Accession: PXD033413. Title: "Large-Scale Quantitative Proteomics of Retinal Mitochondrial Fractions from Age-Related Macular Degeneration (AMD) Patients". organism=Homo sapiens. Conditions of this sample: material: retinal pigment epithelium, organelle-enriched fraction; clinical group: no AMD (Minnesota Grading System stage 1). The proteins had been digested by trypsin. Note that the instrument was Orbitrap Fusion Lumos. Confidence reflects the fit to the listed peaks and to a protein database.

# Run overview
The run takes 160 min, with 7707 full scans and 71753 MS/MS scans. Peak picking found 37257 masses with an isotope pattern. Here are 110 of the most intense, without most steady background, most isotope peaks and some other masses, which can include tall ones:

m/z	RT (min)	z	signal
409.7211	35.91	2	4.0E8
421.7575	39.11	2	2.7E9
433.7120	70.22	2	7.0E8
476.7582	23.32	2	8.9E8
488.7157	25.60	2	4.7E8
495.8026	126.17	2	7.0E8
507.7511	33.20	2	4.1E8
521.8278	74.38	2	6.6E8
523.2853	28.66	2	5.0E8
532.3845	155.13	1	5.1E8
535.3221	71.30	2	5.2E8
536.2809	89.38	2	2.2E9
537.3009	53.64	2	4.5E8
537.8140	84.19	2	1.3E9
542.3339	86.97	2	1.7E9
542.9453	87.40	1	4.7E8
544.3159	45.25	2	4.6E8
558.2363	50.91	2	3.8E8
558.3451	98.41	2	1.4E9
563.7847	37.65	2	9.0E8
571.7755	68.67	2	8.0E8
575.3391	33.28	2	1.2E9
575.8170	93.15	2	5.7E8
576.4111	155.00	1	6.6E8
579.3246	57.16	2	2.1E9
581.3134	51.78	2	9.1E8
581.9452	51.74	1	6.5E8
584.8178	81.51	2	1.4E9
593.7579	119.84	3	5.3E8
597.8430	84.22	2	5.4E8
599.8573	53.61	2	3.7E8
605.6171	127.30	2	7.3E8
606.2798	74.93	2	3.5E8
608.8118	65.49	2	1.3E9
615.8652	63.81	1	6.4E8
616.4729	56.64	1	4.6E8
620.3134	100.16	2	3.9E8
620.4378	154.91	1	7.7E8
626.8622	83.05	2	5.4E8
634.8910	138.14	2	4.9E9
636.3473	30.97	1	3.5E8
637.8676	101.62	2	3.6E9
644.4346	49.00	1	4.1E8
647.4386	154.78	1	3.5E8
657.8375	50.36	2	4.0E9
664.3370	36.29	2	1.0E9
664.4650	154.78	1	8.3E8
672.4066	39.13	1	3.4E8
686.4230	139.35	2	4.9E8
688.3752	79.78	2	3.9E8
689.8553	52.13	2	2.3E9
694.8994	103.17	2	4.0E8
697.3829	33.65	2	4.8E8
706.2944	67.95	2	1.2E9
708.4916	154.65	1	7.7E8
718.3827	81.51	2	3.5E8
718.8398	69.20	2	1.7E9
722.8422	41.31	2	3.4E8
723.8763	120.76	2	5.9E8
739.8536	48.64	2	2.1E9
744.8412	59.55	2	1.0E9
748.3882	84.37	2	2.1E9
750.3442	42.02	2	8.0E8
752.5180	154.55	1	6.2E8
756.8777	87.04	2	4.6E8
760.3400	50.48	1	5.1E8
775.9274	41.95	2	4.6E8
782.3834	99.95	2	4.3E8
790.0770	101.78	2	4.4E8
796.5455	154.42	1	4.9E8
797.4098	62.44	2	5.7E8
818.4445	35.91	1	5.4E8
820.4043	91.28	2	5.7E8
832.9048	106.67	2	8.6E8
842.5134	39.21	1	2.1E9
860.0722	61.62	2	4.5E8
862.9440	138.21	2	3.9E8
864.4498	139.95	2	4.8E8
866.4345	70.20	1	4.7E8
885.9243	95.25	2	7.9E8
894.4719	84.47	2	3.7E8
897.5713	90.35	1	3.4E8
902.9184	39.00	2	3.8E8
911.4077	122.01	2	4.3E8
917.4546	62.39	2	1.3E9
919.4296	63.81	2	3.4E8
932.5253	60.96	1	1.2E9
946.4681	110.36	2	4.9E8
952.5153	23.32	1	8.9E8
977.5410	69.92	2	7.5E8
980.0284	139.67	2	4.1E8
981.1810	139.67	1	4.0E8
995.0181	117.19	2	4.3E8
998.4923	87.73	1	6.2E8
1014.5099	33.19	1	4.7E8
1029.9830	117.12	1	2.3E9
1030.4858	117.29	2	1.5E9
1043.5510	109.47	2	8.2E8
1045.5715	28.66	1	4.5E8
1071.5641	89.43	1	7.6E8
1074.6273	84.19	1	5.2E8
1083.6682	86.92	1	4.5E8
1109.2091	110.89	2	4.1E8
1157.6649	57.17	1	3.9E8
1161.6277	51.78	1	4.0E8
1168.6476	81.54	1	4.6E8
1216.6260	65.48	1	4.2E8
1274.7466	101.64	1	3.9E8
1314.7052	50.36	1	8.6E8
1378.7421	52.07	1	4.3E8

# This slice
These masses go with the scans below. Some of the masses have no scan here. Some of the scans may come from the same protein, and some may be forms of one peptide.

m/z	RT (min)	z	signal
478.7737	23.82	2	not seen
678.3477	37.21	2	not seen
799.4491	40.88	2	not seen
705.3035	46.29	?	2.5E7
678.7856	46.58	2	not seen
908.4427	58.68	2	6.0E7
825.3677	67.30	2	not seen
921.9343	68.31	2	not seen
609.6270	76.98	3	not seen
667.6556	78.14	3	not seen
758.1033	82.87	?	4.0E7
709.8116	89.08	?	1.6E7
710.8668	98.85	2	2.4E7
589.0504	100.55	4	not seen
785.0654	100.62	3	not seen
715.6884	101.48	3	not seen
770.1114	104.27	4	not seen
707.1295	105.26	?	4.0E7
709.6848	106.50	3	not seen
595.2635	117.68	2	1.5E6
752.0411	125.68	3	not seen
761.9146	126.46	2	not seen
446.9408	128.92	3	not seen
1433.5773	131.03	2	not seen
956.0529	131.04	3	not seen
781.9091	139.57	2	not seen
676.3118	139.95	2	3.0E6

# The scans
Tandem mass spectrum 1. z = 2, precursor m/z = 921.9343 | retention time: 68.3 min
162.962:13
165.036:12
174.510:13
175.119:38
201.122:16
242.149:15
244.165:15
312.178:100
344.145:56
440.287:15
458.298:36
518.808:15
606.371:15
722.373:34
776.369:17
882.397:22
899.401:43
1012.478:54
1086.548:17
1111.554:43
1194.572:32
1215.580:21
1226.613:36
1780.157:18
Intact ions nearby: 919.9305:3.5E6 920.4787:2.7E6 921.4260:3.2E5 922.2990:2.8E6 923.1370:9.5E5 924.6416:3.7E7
Candidate peptides:
1. IDDLQM(+15.99)VLNQTEDHR (prob. 0.90)
From: V-type proton ATPase 116 kDa subunit a 1 (ATP6V0A1, Q93050)
Assignments: 175.12 y_1, 201.12 a_2, 242.15 internal LQ, 312.18 y_2, 344.15 b_3, 899.40 y_7, 1012.48 y_8, 1111.55 y_9

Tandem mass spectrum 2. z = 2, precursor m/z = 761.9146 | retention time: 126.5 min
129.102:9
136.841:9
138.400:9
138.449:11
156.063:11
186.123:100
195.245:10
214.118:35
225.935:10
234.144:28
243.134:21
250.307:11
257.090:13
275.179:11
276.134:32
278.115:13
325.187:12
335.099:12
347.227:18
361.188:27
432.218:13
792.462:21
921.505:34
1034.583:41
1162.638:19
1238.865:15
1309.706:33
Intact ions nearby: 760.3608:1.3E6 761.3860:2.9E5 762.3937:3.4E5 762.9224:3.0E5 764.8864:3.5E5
Candidate peptides:
1. NVFQLEQAFVLSK (prob. 0.99)
From: Alpha-N-acetylglucosaminidase (NAGLU, P54802)
Assignments: 129.10 y_1-H2O, 186.12 a_2, 214.12 b_2, 234.14 y_2, 243.13 internal LE, 276.13 internal FQ, 347.23 y_3, 361.19 b_3, 792.46 y_7, 921.51 y_8, 1034.58 y_9, 1162.64 y_10, 1309.71 y_11

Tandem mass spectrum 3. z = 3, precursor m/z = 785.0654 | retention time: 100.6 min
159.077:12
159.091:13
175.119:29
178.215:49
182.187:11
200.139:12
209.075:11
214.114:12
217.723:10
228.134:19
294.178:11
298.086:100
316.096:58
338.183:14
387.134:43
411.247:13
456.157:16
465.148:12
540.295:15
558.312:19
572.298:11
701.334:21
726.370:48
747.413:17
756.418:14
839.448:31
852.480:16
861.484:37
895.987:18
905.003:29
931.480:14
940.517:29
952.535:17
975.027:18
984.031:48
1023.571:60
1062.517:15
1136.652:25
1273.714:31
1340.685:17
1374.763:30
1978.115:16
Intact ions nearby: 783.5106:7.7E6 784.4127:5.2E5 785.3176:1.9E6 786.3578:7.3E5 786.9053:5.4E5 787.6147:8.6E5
Candidate peptides:
1. C(+39.99)TAASASPLHTHLALLWEVHR (prob. 0.70)
2. anything else (prob. 0.30)
From: Prostaglandin F2 receptor negative regulator (PTGFRN, Q9P2B2), if the peptide is right
Assignments: 159.08 internal AS, 159.09 W immonium, 175.12 y_1, 298.09 b_3-H2O, 316.10 b_3, 387.13 b_4, 411.25 y_3, 456.16 b_5-H2O, 540.30 y_4, 701.33 b_14++, 726.37 y_5, 747.41 y_12-H2O++, 756.42 y_12++, 839.45 y_6, 852.48 y_14-H2O++, 861.48 y_14++, 895.99 y_15-H2O++, 905.00 y_15++, 940.52 y_16++, 952.54 y_7, 975.03 y_17-H2O++, 984.03 y_17++, 1023.57 y_8, 1136.65 y_9, 1273.71 y_10, 1374.76 y_11

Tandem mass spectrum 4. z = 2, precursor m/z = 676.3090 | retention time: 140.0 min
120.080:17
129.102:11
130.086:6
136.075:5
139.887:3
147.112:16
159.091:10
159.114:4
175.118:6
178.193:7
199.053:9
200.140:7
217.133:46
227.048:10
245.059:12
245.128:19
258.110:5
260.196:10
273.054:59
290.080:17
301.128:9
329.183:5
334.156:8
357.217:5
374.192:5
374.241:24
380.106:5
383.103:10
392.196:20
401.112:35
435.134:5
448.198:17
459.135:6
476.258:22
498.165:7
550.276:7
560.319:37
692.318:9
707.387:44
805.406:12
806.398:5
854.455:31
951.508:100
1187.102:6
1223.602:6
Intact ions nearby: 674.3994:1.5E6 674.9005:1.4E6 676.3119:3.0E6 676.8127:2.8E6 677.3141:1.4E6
Candidate peptides:
1. C(+39.99)EQPFFWNIK (prob. 0.75)
2. anything else (prob. 0.25)
From: WD repeat and FYVE domain-containing protein 1 (WDFY1, Q8IWB7), if the peptide is right
Assignments: 120.08 F immonium, 129.10 y_1-H2O, 130.09 y_1-NH3, 147.11 y_1, 159.09 W immonium, 217.13 internal PF-CO, 245.06 a_2, 245.13 internal PF, 258.11 internal EQ, 260.20 y_2, 273.05 b_2, 301.13 internal WN, 334.16 internal FW, 357.22 y_3-NH3, 374.24 y_3, 383.10 b_3-H2O, 392.20 internal PFF, 401.11 b_3, 448.20 internal FWN, 476.26 y_7++, 498.17 b_4, 560.32 y_4, 692.32 internal PFFWN, 707.39 y_5, 805.41 internal PFFWNI, 854.46 y_6, 951.51 y_7

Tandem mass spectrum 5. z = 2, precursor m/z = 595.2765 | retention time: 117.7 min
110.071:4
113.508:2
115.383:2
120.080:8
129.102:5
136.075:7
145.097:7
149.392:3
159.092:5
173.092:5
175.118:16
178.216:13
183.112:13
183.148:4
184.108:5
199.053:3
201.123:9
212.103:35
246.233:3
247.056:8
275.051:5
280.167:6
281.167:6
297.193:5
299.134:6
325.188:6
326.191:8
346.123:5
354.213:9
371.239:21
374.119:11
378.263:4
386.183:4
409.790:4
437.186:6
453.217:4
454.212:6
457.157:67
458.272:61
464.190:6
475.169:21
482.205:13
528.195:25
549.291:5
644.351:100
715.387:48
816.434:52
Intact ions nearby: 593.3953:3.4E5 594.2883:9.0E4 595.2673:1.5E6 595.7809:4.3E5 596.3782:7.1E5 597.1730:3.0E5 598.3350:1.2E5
Candidate peptides:
1. C(+39.99)MVTAWSPVR (prob. 0.75)
2. anything else (prob. 0.25)
From: Prostaglandin F2 receptor negative regulator (PTGFRN, Q9P2B2), if the peptide is right
Assignments: 145.10 internal TA-CO, 159.09 W immonium, 173.09 internal TA, 175.12 y_1, 183.11 internal VT-H2O, 201.12 internal VT, 247.06 a_2, 275.05 b_2, 346.12 a_3, 354.21 y_3-NH3, 371.24 y_3, 374.12 b_3, 457.16 b_4-H2O, 458.27 y_4, 475.17 b_4, 528.20 b_5-H2O, 644.35 y_5, 715.39 y_6, 816.43 y_7

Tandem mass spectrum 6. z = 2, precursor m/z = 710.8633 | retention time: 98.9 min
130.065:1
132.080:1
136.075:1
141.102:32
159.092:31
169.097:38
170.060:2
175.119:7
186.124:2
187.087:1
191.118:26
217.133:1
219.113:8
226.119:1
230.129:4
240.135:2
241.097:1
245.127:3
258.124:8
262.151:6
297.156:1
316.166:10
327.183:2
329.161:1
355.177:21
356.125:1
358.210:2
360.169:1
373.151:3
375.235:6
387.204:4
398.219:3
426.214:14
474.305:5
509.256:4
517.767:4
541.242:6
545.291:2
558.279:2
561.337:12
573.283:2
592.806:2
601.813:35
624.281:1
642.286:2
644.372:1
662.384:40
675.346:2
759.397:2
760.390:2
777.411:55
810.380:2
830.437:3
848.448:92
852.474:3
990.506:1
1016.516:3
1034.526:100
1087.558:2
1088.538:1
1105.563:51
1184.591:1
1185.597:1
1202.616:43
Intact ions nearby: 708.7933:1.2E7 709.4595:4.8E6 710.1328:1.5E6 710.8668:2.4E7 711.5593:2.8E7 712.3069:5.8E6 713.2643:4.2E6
Candidate peptides:
1. AFPAWADTSVLSR (prob. 0.99)
From: Methylmalonate-semialdehyde/malonate-semialdehyde dehydrogenase [acylating], mitochondrial (ALDH6A1, Q02252)
Assignments: 141.10 internal PA-CO, 159.09 W immonium, 169.10 internal PA, 175.12 y_1, 191.12 a_2, 219.11 b_2, 230.13 internal AW-CO, 245.13 y_2-NH3, 258.12 internal AW, 262.15 y_2, 316.17 b_3, 329.16 internal AWA, 355.18 internal PAW, 358.21 y_3-NH3, 373.15 internal WAD, 375.24 y_3, 387.20 b_4, 426.21 internal PAWA, 474.31 y_4, 509.26 y_9-NH3++, 517.77 y_9++, 541.24 internal PAWAD, 545.29 a_5, 561.34 y_5, 573.28 b_5, 592.81 y_11-H2O++, 601.81 y_11++, 642.29 internal PAWADT, 644.37 y_6-H2O, 662.38 y_6, 675.35 y_12++, 759.40 y_7-H2O, 760.39 y_7-NH3, 777.41 y_7, 830.44 y_8-H2O, 848.45 y_8, 1016.52 y_9-H2O, 1034.53 y_9, 1087.56 y_10-H2O, 1088.54 y_10-NH3, 1105.56 y_10, 1185.60 y_11-NH3, 1202.62 y_11

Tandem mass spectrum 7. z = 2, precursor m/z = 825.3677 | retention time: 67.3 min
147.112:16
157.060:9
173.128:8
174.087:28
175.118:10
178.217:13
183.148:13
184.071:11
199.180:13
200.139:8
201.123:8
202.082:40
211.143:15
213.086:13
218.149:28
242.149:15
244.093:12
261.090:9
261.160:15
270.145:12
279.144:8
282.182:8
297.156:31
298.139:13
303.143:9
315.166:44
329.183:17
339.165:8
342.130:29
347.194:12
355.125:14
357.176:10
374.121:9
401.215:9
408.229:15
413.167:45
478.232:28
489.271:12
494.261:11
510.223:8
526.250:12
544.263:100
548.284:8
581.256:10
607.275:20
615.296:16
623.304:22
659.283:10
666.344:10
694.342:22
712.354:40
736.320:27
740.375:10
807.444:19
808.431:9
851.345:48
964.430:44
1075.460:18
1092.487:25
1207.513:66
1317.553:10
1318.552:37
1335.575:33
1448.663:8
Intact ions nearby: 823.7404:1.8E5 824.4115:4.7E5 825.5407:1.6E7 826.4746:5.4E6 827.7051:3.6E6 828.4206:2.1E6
Candidate peptides:
1. NSLQDQLDEEMEAK (prob. 0.99)
From: Myosin-11 (MYH11, P35749)
Assignments: 147.11 y_1, 174.09 a_2, 184.07 b_2-H2O, 200.14 y_2-H2O, 201.12 y_2-NH3, 202.08 b_2, 218.15 y_2, 242.15 internal LQ, 244.09 internal QD, 261.09 internal EM, 297.16 b_3-H2O, 298.14 b_3-NH3, 315.17 b_3, 329.18 y_3-H2O, 347.19 y_3, 357.18 internal LQD, 374.12 internal DEE, 478.23 y_4, 607.28 y_5, 659.28 y_11-H2O++, 736.32 y_6, 851.35 y_7, 964.43 y_8, 1075.46 y_9-NH3, 1092.49 y_9, 1207.51 y_10, 1317.55 y_11-H2O, 1318.55 y_11-NH3, 1335.58 y_11, 1448.66 y_12

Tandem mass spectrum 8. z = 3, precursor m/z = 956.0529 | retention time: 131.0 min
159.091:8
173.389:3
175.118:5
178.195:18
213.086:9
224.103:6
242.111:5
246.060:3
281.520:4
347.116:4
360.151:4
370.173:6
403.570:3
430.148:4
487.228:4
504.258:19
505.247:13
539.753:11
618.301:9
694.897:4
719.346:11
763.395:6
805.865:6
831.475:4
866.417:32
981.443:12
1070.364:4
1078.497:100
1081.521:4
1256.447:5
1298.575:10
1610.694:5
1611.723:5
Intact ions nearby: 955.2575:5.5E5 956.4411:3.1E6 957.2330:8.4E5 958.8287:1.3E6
Candidate peptides:
1. DGSDYEGWC(+57.02)WPGSAGYPDFTNPTMR (prob. 0.90)
From: Neutral alpha-glucosidase AB (GANAB, Q14697)
Assignments: 159.09 W immonium, 175.12 y_1, 213.09 internal PD, 224.10 internal PGS-H2O, 242.11 internal PGS, 347.12 internal WC(+57.02), 370.17 internal PGSAG, 487.23 y_4-NH3, 504.26 y_4, 539.75 y_9++, 618.30 y_5, 719.35 y_6, 805.87 y_15++, 866.42 y_7, 981.44 y_8, 1078.50 y_9, 1298.58 y_11

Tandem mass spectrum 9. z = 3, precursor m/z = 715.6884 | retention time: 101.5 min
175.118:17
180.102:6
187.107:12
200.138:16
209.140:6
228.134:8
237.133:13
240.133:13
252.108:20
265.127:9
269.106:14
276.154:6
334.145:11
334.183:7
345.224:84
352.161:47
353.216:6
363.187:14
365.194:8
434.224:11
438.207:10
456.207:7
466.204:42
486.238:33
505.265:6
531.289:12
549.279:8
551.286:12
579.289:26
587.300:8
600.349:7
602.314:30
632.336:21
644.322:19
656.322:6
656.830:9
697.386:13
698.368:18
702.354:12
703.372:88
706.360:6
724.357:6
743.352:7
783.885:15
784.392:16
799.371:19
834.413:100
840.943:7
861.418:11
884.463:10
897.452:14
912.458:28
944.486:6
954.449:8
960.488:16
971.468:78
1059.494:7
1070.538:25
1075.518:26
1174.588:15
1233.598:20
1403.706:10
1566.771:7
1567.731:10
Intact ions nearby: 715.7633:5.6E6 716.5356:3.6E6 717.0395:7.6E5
Candidate peptides:
1. DVHNIYGLYVHMATADGLR (prob. 0.99)
From: Neutral alpha-glucosidase AB (GANAB, Q14697)
Assignments: 175.12 y_1, 187.11 a_2, 200.14 internal NI-CO, 209.14 internal VH-CO, 228.13 internal NI, 237.13 internal VH, 252.11 internal HN, 269.11 internal HM, 345.22 y_3, 352.16 b_3, 365.19 internal HNI, 438.21 a_4, 466.20 b_4, 486.24 y_9++, 531.29 y_5, 579.29 b_5, 632.34 y_6, 644.32 y_17+++, 656.32 b_11++, 702.35 y_13++, 703.37 y_7, 783.89 y_14++, 784.39 y_14++ M+1, 799.37 b_7, 834.41 y_8, 884.46 a_8, 897.45 y_16++, 912.46 b_8, 954.45 y_9-NH3, 971.47 y_9, 1070.54 y_10, 1075.52 b_9, 1174.59 b_10, 1233.60 y_11, 1403.71 y_13, 1566.77 y_14

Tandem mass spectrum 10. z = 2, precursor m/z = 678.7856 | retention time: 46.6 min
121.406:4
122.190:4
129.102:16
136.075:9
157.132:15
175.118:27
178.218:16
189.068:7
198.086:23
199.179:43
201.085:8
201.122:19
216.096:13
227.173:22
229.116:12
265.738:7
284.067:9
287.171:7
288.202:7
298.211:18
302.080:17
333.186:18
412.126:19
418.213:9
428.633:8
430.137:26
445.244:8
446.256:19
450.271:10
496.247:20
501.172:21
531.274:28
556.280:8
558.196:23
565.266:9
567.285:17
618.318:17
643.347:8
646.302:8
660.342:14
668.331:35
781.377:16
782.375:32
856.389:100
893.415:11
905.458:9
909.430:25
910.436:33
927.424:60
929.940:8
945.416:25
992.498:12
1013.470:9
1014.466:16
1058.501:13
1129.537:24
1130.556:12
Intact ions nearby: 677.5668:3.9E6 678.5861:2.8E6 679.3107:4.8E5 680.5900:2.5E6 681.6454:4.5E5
Candidate peptides:
1. C(+39.99)ASQAGMTAYGTR (prob. 0.70)
2. anything else (prob. 0.30)
From: Calponin-3 (CNN3, Q15417), if the peptide is right
Assignments: 136.08 Y immonium, 175.12 y_1, 189.07 internal GM, 198.09 internal SQ-H2O, 216.10 internal SQ, 284.07 b_3-H2O, 302.08 b_3, 333.19 y_3, 412.13 b_4-H2O, 430.14 b_4, 496.25 y_4, 501.17 b_5, 558.20 b_6, 567.29 y_5, 668.33 y_6, 856.39 y_8, 927.42 y_9

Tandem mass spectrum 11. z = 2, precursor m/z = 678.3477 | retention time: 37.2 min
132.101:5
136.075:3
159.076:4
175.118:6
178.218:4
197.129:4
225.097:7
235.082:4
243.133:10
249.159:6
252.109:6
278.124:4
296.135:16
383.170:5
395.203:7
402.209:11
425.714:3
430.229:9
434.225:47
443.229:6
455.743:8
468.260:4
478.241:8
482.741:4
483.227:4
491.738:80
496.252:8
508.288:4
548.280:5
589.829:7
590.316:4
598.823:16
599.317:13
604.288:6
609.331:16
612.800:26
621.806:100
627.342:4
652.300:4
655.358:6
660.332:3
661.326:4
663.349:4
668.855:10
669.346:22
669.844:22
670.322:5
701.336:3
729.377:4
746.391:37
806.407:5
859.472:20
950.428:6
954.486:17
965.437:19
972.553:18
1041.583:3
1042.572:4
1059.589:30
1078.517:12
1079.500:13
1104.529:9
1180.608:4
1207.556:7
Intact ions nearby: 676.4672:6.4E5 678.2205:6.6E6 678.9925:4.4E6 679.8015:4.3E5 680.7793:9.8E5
Candidate peptides:
1. ASSRPRPDDLEI (prob. 0.99)
From: Gap junction alpha-1 protein (GJA1, P17302)
Assignments: 132.10 y_1, 159.08 b_2, 243.13 y_2-H2O, 402.21 b_4, 425.71 b_8-NH3++, 434.23 b_8++, 483.23 b_9-NH3++, 491.74 b_9++, 548.28 b_10++, 599.32 y_10++, 612.80 b_11++, 655.36 b_6, 669.35 p-H2O++, 669.84 p-H2O++ M+1, 701.34 y_6, 954.49 y_8, 965.44 b_9-NH3, 1078.52 b_10-NH3, 1207.56 b_11-NH3
Likely interfering peptide: TGHSLLHTLYGR, charge 2, m/z 677.86; its peaks: 175.12 y_1, 296.14 b_3, 395.20 y_3, 496.25 b_5, 508.29 y_4, 609.33 b_6, 746.39 b_7, 859.47 y_7, 1059.59 y_9, 1180.61 b_11

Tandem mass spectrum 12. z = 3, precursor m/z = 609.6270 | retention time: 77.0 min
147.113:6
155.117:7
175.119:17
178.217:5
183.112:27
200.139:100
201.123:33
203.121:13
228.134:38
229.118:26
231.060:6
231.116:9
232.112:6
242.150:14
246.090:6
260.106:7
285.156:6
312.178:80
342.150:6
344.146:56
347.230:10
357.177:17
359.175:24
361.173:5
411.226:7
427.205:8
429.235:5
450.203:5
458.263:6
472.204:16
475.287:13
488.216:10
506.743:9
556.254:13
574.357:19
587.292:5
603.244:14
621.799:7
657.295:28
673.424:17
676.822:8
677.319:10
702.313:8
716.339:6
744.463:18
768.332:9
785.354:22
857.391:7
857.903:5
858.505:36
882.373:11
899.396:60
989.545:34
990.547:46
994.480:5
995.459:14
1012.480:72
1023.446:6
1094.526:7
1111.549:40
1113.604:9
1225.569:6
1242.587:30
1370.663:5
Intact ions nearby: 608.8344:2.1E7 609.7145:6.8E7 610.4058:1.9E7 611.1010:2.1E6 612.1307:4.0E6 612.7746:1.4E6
Relative to scan 1, the neutral mass is about 15.99 Da lighter. Recurring here: scan 1's b_3, y_1, y_2, y_7, y_8 and y_9.
Candidate peptides:
1. IDDLQMVLNQTEDHR (prob. 0.99)
From: V-type proton ATPase 116 kDa subunit a 1 (ATP6V0A1, Q93050)
Assignments: 175.12 y_1, 201.12 a_2, 203.12 internal MV-CO, 229.12 b_2, 231.06 internal DD, 231.12 internal MV, 232.11 internal QM-CO, 242.15 internal LQ, 260.11 internal QM, 312.18 y_2, 344.15 b_3, 357.18 internal DLQ, 427.21 y_3, 450.20 y_7++, 472.20 internal DDLQ, 488.22 internal DLQM, 506.74 y_8++, 621.80 y_10++, 657.30 y_5, 676.82 y_11-H2O++, 677.32 y_11-NH3++, 768.33 y_6-NH3, 785.35 y_6, 857.39 y_14++, 882.37 y_7-NH3, 899.40 y_7, 995.46 y_8-NH3, 1012.48 y_8, 1094.53 y_9-NH3, 1111.55 y_9, 1225.57 y_10-NH3, 1242.59 y_10
Likely interfering peptide: NLMNAVVQTVK, charge 2, m/z 608.84; its peaks: 147.11 y_1, 228.13 b_2, 347.23 y_3, 359.18 b_3, 475.29 y_4, 574.36 y_5, 673.42 y_6, 744.46 y_7, 858.51 y_8, 989.55 y_9

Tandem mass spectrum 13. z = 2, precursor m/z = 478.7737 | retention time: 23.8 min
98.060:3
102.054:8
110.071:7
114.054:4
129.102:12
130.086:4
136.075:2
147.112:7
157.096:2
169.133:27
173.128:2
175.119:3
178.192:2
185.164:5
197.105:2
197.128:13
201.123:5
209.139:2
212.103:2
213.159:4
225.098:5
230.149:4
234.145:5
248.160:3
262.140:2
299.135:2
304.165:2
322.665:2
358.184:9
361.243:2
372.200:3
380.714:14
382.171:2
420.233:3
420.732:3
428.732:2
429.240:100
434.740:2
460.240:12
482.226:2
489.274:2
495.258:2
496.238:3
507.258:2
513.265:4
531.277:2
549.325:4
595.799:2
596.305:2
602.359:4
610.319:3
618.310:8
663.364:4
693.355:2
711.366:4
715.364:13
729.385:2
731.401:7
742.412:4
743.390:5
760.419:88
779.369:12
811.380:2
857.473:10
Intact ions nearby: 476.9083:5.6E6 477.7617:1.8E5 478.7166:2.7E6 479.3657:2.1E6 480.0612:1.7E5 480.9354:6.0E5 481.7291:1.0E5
Candidate peptides:
1. VPPNSTLTK (prob. 0.99)
From: S-arrestin (SAG, P10523)
Assignments: 129.10 y_1-H2O, 130.09 y_1-NH3, 147.11 y_1, 169.13 a_2, 197.13 b_2, 212.10 internal PN, 230.15 y_2-H2O, 248.16 y_2, 299.14 internal PNS, 361.24 y_3, 372.20 y_7-NH3++, 380.71 y_7++, 420.23 y_8-H2O++, 420.73 y_8-NH3++, 429.24 y_8++, 495.26 b_5, 513.27 internal PNSTL, 549.33 y_5, 596.31 b_6, 610.32 internal PPNSTL, 663.36 y_6, 742.41 y_7-H2O, 743.39 y_7-NH3, 760.42 y_7, 857.47 y_8

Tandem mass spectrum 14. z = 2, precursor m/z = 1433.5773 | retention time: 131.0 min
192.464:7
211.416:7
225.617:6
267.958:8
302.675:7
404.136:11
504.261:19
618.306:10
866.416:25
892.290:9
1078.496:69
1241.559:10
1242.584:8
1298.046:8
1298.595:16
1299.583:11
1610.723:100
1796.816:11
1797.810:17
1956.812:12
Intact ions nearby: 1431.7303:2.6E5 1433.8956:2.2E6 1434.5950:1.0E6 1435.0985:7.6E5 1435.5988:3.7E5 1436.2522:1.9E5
Same neutral mass as scan 8, at another charge and at about the same time. The peaks in common include scan 8's y_4, y_5, y_7, y_9 and y_11.
Candidate peptides:
1. DGSDYEGWC(+57.02)WPGSAGYPDFTNPTMR (prob. 0.90)
From: Neutral alpha-glucosidase AB (GANAB, Q14697)
Assignments: 404.14 internal GWC(+57.02), 504.26 y_4, 618.31 y_5, 866.42 y_7, 1078.50 y_9, 1241.56 y_10, 1298.60 y_11, 1610.72 y_15, 1796.82 y_16, 1797.81 y_16 M+1, 1956.81 y_17

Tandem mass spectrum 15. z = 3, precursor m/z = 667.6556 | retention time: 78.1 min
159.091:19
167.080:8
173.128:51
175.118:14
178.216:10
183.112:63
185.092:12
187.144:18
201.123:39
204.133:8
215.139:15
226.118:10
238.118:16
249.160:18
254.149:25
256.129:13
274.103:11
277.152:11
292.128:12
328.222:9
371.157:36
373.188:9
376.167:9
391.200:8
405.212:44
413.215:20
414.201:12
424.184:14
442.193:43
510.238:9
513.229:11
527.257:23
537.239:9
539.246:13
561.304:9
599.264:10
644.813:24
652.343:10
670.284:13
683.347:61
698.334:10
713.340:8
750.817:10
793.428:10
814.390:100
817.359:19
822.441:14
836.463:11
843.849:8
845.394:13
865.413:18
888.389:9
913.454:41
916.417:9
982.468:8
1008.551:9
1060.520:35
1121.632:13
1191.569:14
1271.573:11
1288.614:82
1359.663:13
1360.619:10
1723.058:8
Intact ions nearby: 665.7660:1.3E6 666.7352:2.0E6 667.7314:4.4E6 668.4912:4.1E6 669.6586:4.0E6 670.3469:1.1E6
Candidate peptides:
1. ISAPSADAPMFVMGVNHEK (prob. 0.99)
From: Glyceraldehyde-3-phosphate dehydrogenase (GAPDH, P04406)
Assignments: 167.08 internal PS-H2O, 173.13 a_2, 183.11 b_2-H2O, 185.09 internal PS, 201.12 b_2, 238.12 internal SAP-H2O, 254.15 b_3-H2O, 256.13 internal SAP, 274.10 internal SAD, 371.16 internal PSAD, 376.17 internal PMF, 413.22 y_3, 442.19 internal PSADA, 510.24 y_4-NH3, 527.26 y_4, 539.25 internal PSADAP, 644.81 y_11++, 683.35 y_6, 713.34 b_8, 814.39 y_7, 865.41 y_16++, 913.45 y_8, 1060.52 y_9, 1191.57 y_10, 1271.57 y_11-NH3, 1288.61 y_11, 1359.66 y_12

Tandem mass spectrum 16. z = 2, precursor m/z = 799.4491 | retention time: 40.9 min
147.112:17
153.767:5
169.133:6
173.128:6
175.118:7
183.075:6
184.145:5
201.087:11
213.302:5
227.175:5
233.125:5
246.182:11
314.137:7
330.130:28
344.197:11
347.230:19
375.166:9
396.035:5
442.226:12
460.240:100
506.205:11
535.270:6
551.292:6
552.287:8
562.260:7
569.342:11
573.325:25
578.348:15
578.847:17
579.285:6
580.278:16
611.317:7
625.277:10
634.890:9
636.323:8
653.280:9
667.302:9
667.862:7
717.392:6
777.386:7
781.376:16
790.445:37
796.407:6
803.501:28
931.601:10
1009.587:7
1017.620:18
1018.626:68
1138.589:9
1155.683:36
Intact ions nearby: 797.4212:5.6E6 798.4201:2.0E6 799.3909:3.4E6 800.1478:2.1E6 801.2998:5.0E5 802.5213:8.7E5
Candidate peptides:
1. EAEIHSKPVFITVK (prob. 0.99)
From: Prostaglandin F2 receptor negative regulator (PTGFRN, Q9P2B2)
Assignments: 147.11 y_1, 183.08 b_2-H2O, 201.09 b_2, 246.18 y_2, 330.13 b_3, 344.20 internal PVF, 347.23 y_3, 562.26 b_5-H2O, 569.34 y_10-H2O++, 578.35 y_10++, 578.85 y_10++ M+1, 580.28 b_5, 634.89 y_11++, 667.30 b_6, 667.86 b_12-H2O++, 717.39 b_13-H2O++, 777.39 b_7-H2O, 790.45 p-H2O++, 803.50 y_7, 931.60 y_8, 1018.63 y_9, 1138.59 b_10, 1155.68 y_10

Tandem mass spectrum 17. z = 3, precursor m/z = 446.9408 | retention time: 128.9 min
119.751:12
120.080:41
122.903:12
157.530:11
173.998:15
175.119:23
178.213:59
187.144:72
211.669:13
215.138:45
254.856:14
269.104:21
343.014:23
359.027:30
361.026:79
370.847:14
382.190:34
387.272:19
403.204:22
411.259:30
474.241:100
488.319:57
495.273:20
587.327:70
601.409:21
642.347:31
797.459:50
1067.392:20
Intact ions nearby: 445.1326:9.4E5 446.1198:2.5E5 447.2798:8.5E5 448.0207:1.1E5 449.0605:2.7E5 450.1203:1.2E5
Candidate peptides:
1. TLTLLPLLANNR (prob. 0.99)
From: S-arrestin (SAG, P10523)
Assignments: 175.12 y_1, 187.14 a_2, 215.14 b_2, 403.20 y_3, 411.26 b_4-H2O, 474.24 y_4, 587.33 y_5, 797.46 y_7

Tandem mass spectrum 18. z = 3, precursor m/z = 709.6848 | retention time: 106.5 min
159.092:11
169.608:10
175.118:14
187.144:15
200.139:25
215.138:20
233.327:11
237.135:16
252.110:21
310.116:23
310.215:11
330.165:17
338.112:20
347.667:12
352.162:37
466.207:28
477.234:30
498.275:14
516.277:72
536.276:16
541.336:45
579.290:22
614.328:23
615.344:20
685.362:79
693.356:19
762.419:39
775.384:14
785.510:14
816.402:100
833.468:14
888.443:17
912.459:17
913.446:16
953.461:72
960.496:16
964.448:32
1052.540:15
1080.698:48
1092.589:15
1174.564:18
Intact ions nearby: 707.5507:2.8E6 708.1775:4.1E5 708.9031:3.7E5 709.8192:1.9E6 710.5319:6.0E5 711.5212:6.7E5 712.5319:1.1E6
Relative to scan 9, this peptide measures about 18.01 Da lighter. Recurring here: scan 9's b_3, b_4, b_5, b_8 and y_1. Moved by the same mass, divided by the ion's charge: scan 9's y_6 to 614.33, y_7 to 685.36, y_8 to 816.40, y_9 to 953.46, y_9++ to 477.23.
Candidate peptides:
1. DVHNIYGLYVHMATAD(-18.01)GLR (prob. 0.60)
2. DVHNIYGLYVHMAT(-18.01)ADGLR (prob. 0.30)
From: Neutral alpha-glucosidase AB (GANAB, Q14697)
Assignments (top candidate): 175.12 y_1, 237.14 internal VH, 252.11 internal HN, 352.16 b_3, 466.21 b_4, 477.23 y_9++, 579.29 b_5, 614.33 y_6, 685.36 y_7, 693.36 y_13++, 816.40 y_8, 888.44 y_16++, 912.46 b_8, 953.46 y_9, 1052.54 y_10

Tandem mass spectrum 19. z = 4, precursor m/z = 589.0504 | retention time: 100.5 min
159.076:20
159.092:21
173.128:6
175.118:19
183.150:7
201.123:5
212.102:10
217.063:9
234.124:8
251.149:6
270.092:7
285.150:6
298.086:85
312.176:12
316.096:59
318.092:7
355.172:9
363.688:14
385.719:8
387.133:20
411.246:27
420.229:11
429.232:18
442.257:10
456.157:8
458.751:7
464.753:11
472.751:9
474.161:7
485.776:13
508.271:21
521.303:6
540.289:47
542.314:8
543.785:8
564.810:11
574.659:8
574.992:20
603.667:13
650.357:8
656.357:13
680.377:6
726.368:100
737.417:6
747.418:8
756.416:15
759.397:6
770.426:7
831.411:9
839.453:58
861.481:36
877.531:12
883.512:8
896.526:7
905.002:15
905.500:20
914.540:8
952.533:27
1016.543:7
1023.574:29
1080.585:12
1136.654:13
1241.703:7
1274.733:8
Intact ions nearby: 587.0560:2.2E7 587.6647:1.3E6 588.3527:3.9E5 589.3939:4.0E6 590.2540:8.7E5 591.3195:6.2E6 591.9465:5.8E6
Candidate peptides:
1. C(+39.99)TAASASPLHTHLALLWEVHR (prob. 0.70)
2. anything else (prob. 0.30)
From: Prostaglandin F2 receptor negative regulator (PTGFRN, Q9P2B2), if the peptide is right
Assignments: 159.08 internal AS, 159.09 W immonium, 175.12 y_1, 217.06 a_2, 251.15 internal LH, 298.09 b_3-H2O, 312.18 y_2, 316.10 b_3, 355.17 y_5-NH3++, 363.69 y_5++, 387.13 b_4, 411.25 y_3, 420.23 y_6++, 456.16 b_5-H2O, 474.16 b_5, 540.29 y_4, 574.66 y_14+++, 603.67 y_15+++, 656.36 y_17+++, 726.37 y_5, 747.42 y_12-H2O++, 756.42 y_12++, 839.45 y_6, 861.48 y_14++, 905.00 y_15++, 905.50 y_15++ M+1, 952.53 y_7, 1023.57 y_8, 1136.65 y_9

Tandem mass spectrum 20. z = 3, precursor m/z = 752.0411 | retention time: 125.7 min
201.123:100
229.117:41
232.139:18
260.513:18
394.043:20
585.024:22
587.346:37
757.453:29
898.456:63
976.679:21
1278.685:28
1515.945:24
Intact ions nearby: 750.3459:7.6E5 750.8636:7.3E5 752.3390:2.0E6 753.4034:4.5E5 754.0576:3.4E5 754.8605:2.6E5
Candidate peptides:
1. DLETPPHWAAYDTGLELLGR (prob. 0.90)
From: Prolyl 3-hydroxylase 3 (P3H3, Q8IVL6)
Assignments: 201.12 a_2, 229.12 b_2, 232.14 y_2, 587.35 y_5, 757.45 y_7, 898.46 y_16++

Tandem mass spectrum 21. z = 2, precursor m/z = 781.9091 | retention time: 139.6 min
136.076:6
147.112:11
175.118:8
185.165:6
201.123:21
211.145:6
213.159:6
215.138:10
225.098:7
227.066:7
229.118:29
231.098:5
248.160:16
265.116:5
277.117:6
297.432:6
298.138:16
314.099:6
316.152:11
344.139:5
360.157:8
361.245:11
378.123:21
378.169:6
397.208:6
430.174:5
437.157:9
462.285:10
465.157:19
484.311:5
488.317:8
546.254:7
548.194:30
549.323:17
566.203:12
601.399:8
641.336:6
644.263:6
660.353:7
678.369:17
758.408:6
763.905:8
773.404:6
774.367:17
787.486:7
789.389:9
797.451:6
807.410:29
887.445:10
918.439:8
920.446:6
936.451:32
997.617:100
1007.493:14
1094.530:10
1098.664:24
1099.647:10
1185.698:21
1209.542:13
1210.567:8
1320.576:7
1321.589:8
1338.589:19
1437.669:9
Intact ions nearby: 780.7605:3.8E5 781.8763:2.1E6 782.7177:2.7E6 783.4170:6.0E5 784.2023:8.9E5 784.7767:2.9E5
Candidate peptides:
1. C(+39.99)PHSTPLWLLLSR (prob. 0.70)
2. anything else (prob. 0.30)
From: Pre-mRNA-processing factor 6 (PRPF6, O94906), if the peptide is right
Assignments: 175.12 y_1, 378.12 b_3, 437.16 a_4, 465.16 b_4, 488.32 y_4, 548.19 b_5-H2O, 566.20 b_5, 601.40 y_5, 773.40 p-NH3++, 787.49 y_6, 997.62 y_8, 1098.66 y_9, 1185.70 y_10

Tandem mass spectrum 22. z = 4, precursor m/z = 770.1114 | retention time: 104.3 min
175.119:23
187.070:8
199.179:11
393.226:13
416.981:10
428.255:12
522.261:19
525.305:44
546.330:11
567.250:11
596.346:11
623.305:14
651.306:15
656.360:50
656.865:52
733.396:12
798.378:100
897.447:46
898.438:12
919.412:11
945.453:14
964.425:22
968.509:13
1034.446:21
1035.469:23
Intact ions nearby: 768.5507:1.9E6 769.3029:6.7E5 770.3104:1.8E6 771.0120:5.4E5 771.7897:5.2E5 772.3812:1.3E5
Candidate peptides:
1. LM(+15.99)HPQPEDPAKESYQDANLVFEEFAR (prob. 0.90)
From: S-arrestin (SAG, P10523)
Assignments: 175.12 y_1, 187.07 internal DA, 393.23 y_3, 522.26 y_4, 623.31 b_5, 651.31 y_5, 798.38 y_6, 897.45 y_7, 964.43 b_8, 1034.45 b_18++

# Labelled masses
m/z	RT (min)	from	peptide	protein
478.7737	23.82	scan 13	VPPNSTLTK	SAG
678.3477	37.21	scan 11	ASSRPRPDDLEI	GJA1
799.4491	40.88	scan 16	EAEIHSKPVFITVK	PTGFRN
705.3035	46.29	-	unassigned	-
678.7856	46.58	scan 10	C(+39.99)ASQAGMTAYGTR (uncertain)	CNN3, if the peptide is right
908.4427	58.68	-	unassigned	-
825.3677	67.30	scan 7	NSLQDQLDEEMEAK	MYH11
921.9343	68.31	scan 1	IDDLQM(+15.99)VLNQTEDHR	ATP6V0A1
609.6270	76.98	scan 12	IDDLQMVLNQTEDHR	ATP6V0A1
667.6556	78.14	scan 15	ISAPSADAPMFVMGVNHEK	GAPDH
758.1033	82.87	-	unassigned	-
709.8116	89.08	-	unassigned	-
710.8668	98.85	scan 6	AFPAWADTSVLSR	ALDH6A1
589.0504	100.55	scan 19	C(+39.99)TAASASPLHTHLALLWEVHR (uncertain)	PTGFRN, if the peptide is right
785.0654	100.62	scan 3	C(+39.99)TAASASPLHTHLALLWEVHR (uncertain)	PTGFRN, if the peptide is right
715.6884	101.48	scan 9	DVHNIYGLYVHMATADGLR	GANAB
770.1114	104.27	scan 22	LM(+15.99)HPQPEDPAKESYQDANLVFEEFAR	SAG
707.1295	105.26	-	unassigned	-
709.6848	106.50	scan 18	DVHNIYGLYVHMATAD(-18.01)GLR (site uncertain)	GANAB
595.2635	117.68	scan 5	C(+39.99)MVTAWSPVR (uncertain)	PTGFRN, if the peptide is right
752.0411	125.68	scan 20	DLETPPHWAAYDTGLELLGR	P3H3
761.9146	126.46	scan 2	NVFQLEQAFVLSK	NAGLU
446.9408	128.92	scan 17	TLTLLPLLANNR	SAG
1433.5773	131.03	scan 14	DGSDYEGWC(+57.02)WPGSAGYPDFTNPTMR	GANAB
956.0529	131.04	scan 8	DGSDYEGWC(+57.02)WPGSAGYPDFTNPTMR	GANAB
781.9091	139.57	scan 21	C(+39.99)PHSTPLWLLLSR (uncertain)	PRPF6, if the peptide is right
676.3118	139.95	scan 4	C(+39.99)EQPFFWNIK (uncertain)	WDFY1, if the peptide is right

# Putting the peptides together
- Scans 8, 9, 14 and 18: 2 peptides of Neutral alpha-glucosidase AB (GANAB, Q14697). These scans cover residues 494-518 and 570-588 of its 944 residues.
- Scans 13, 17 and 22: 3 peptides of S-arrestin (SAG, P10523). These scans cover residues 272-292 and 359-384 of its 405 residues.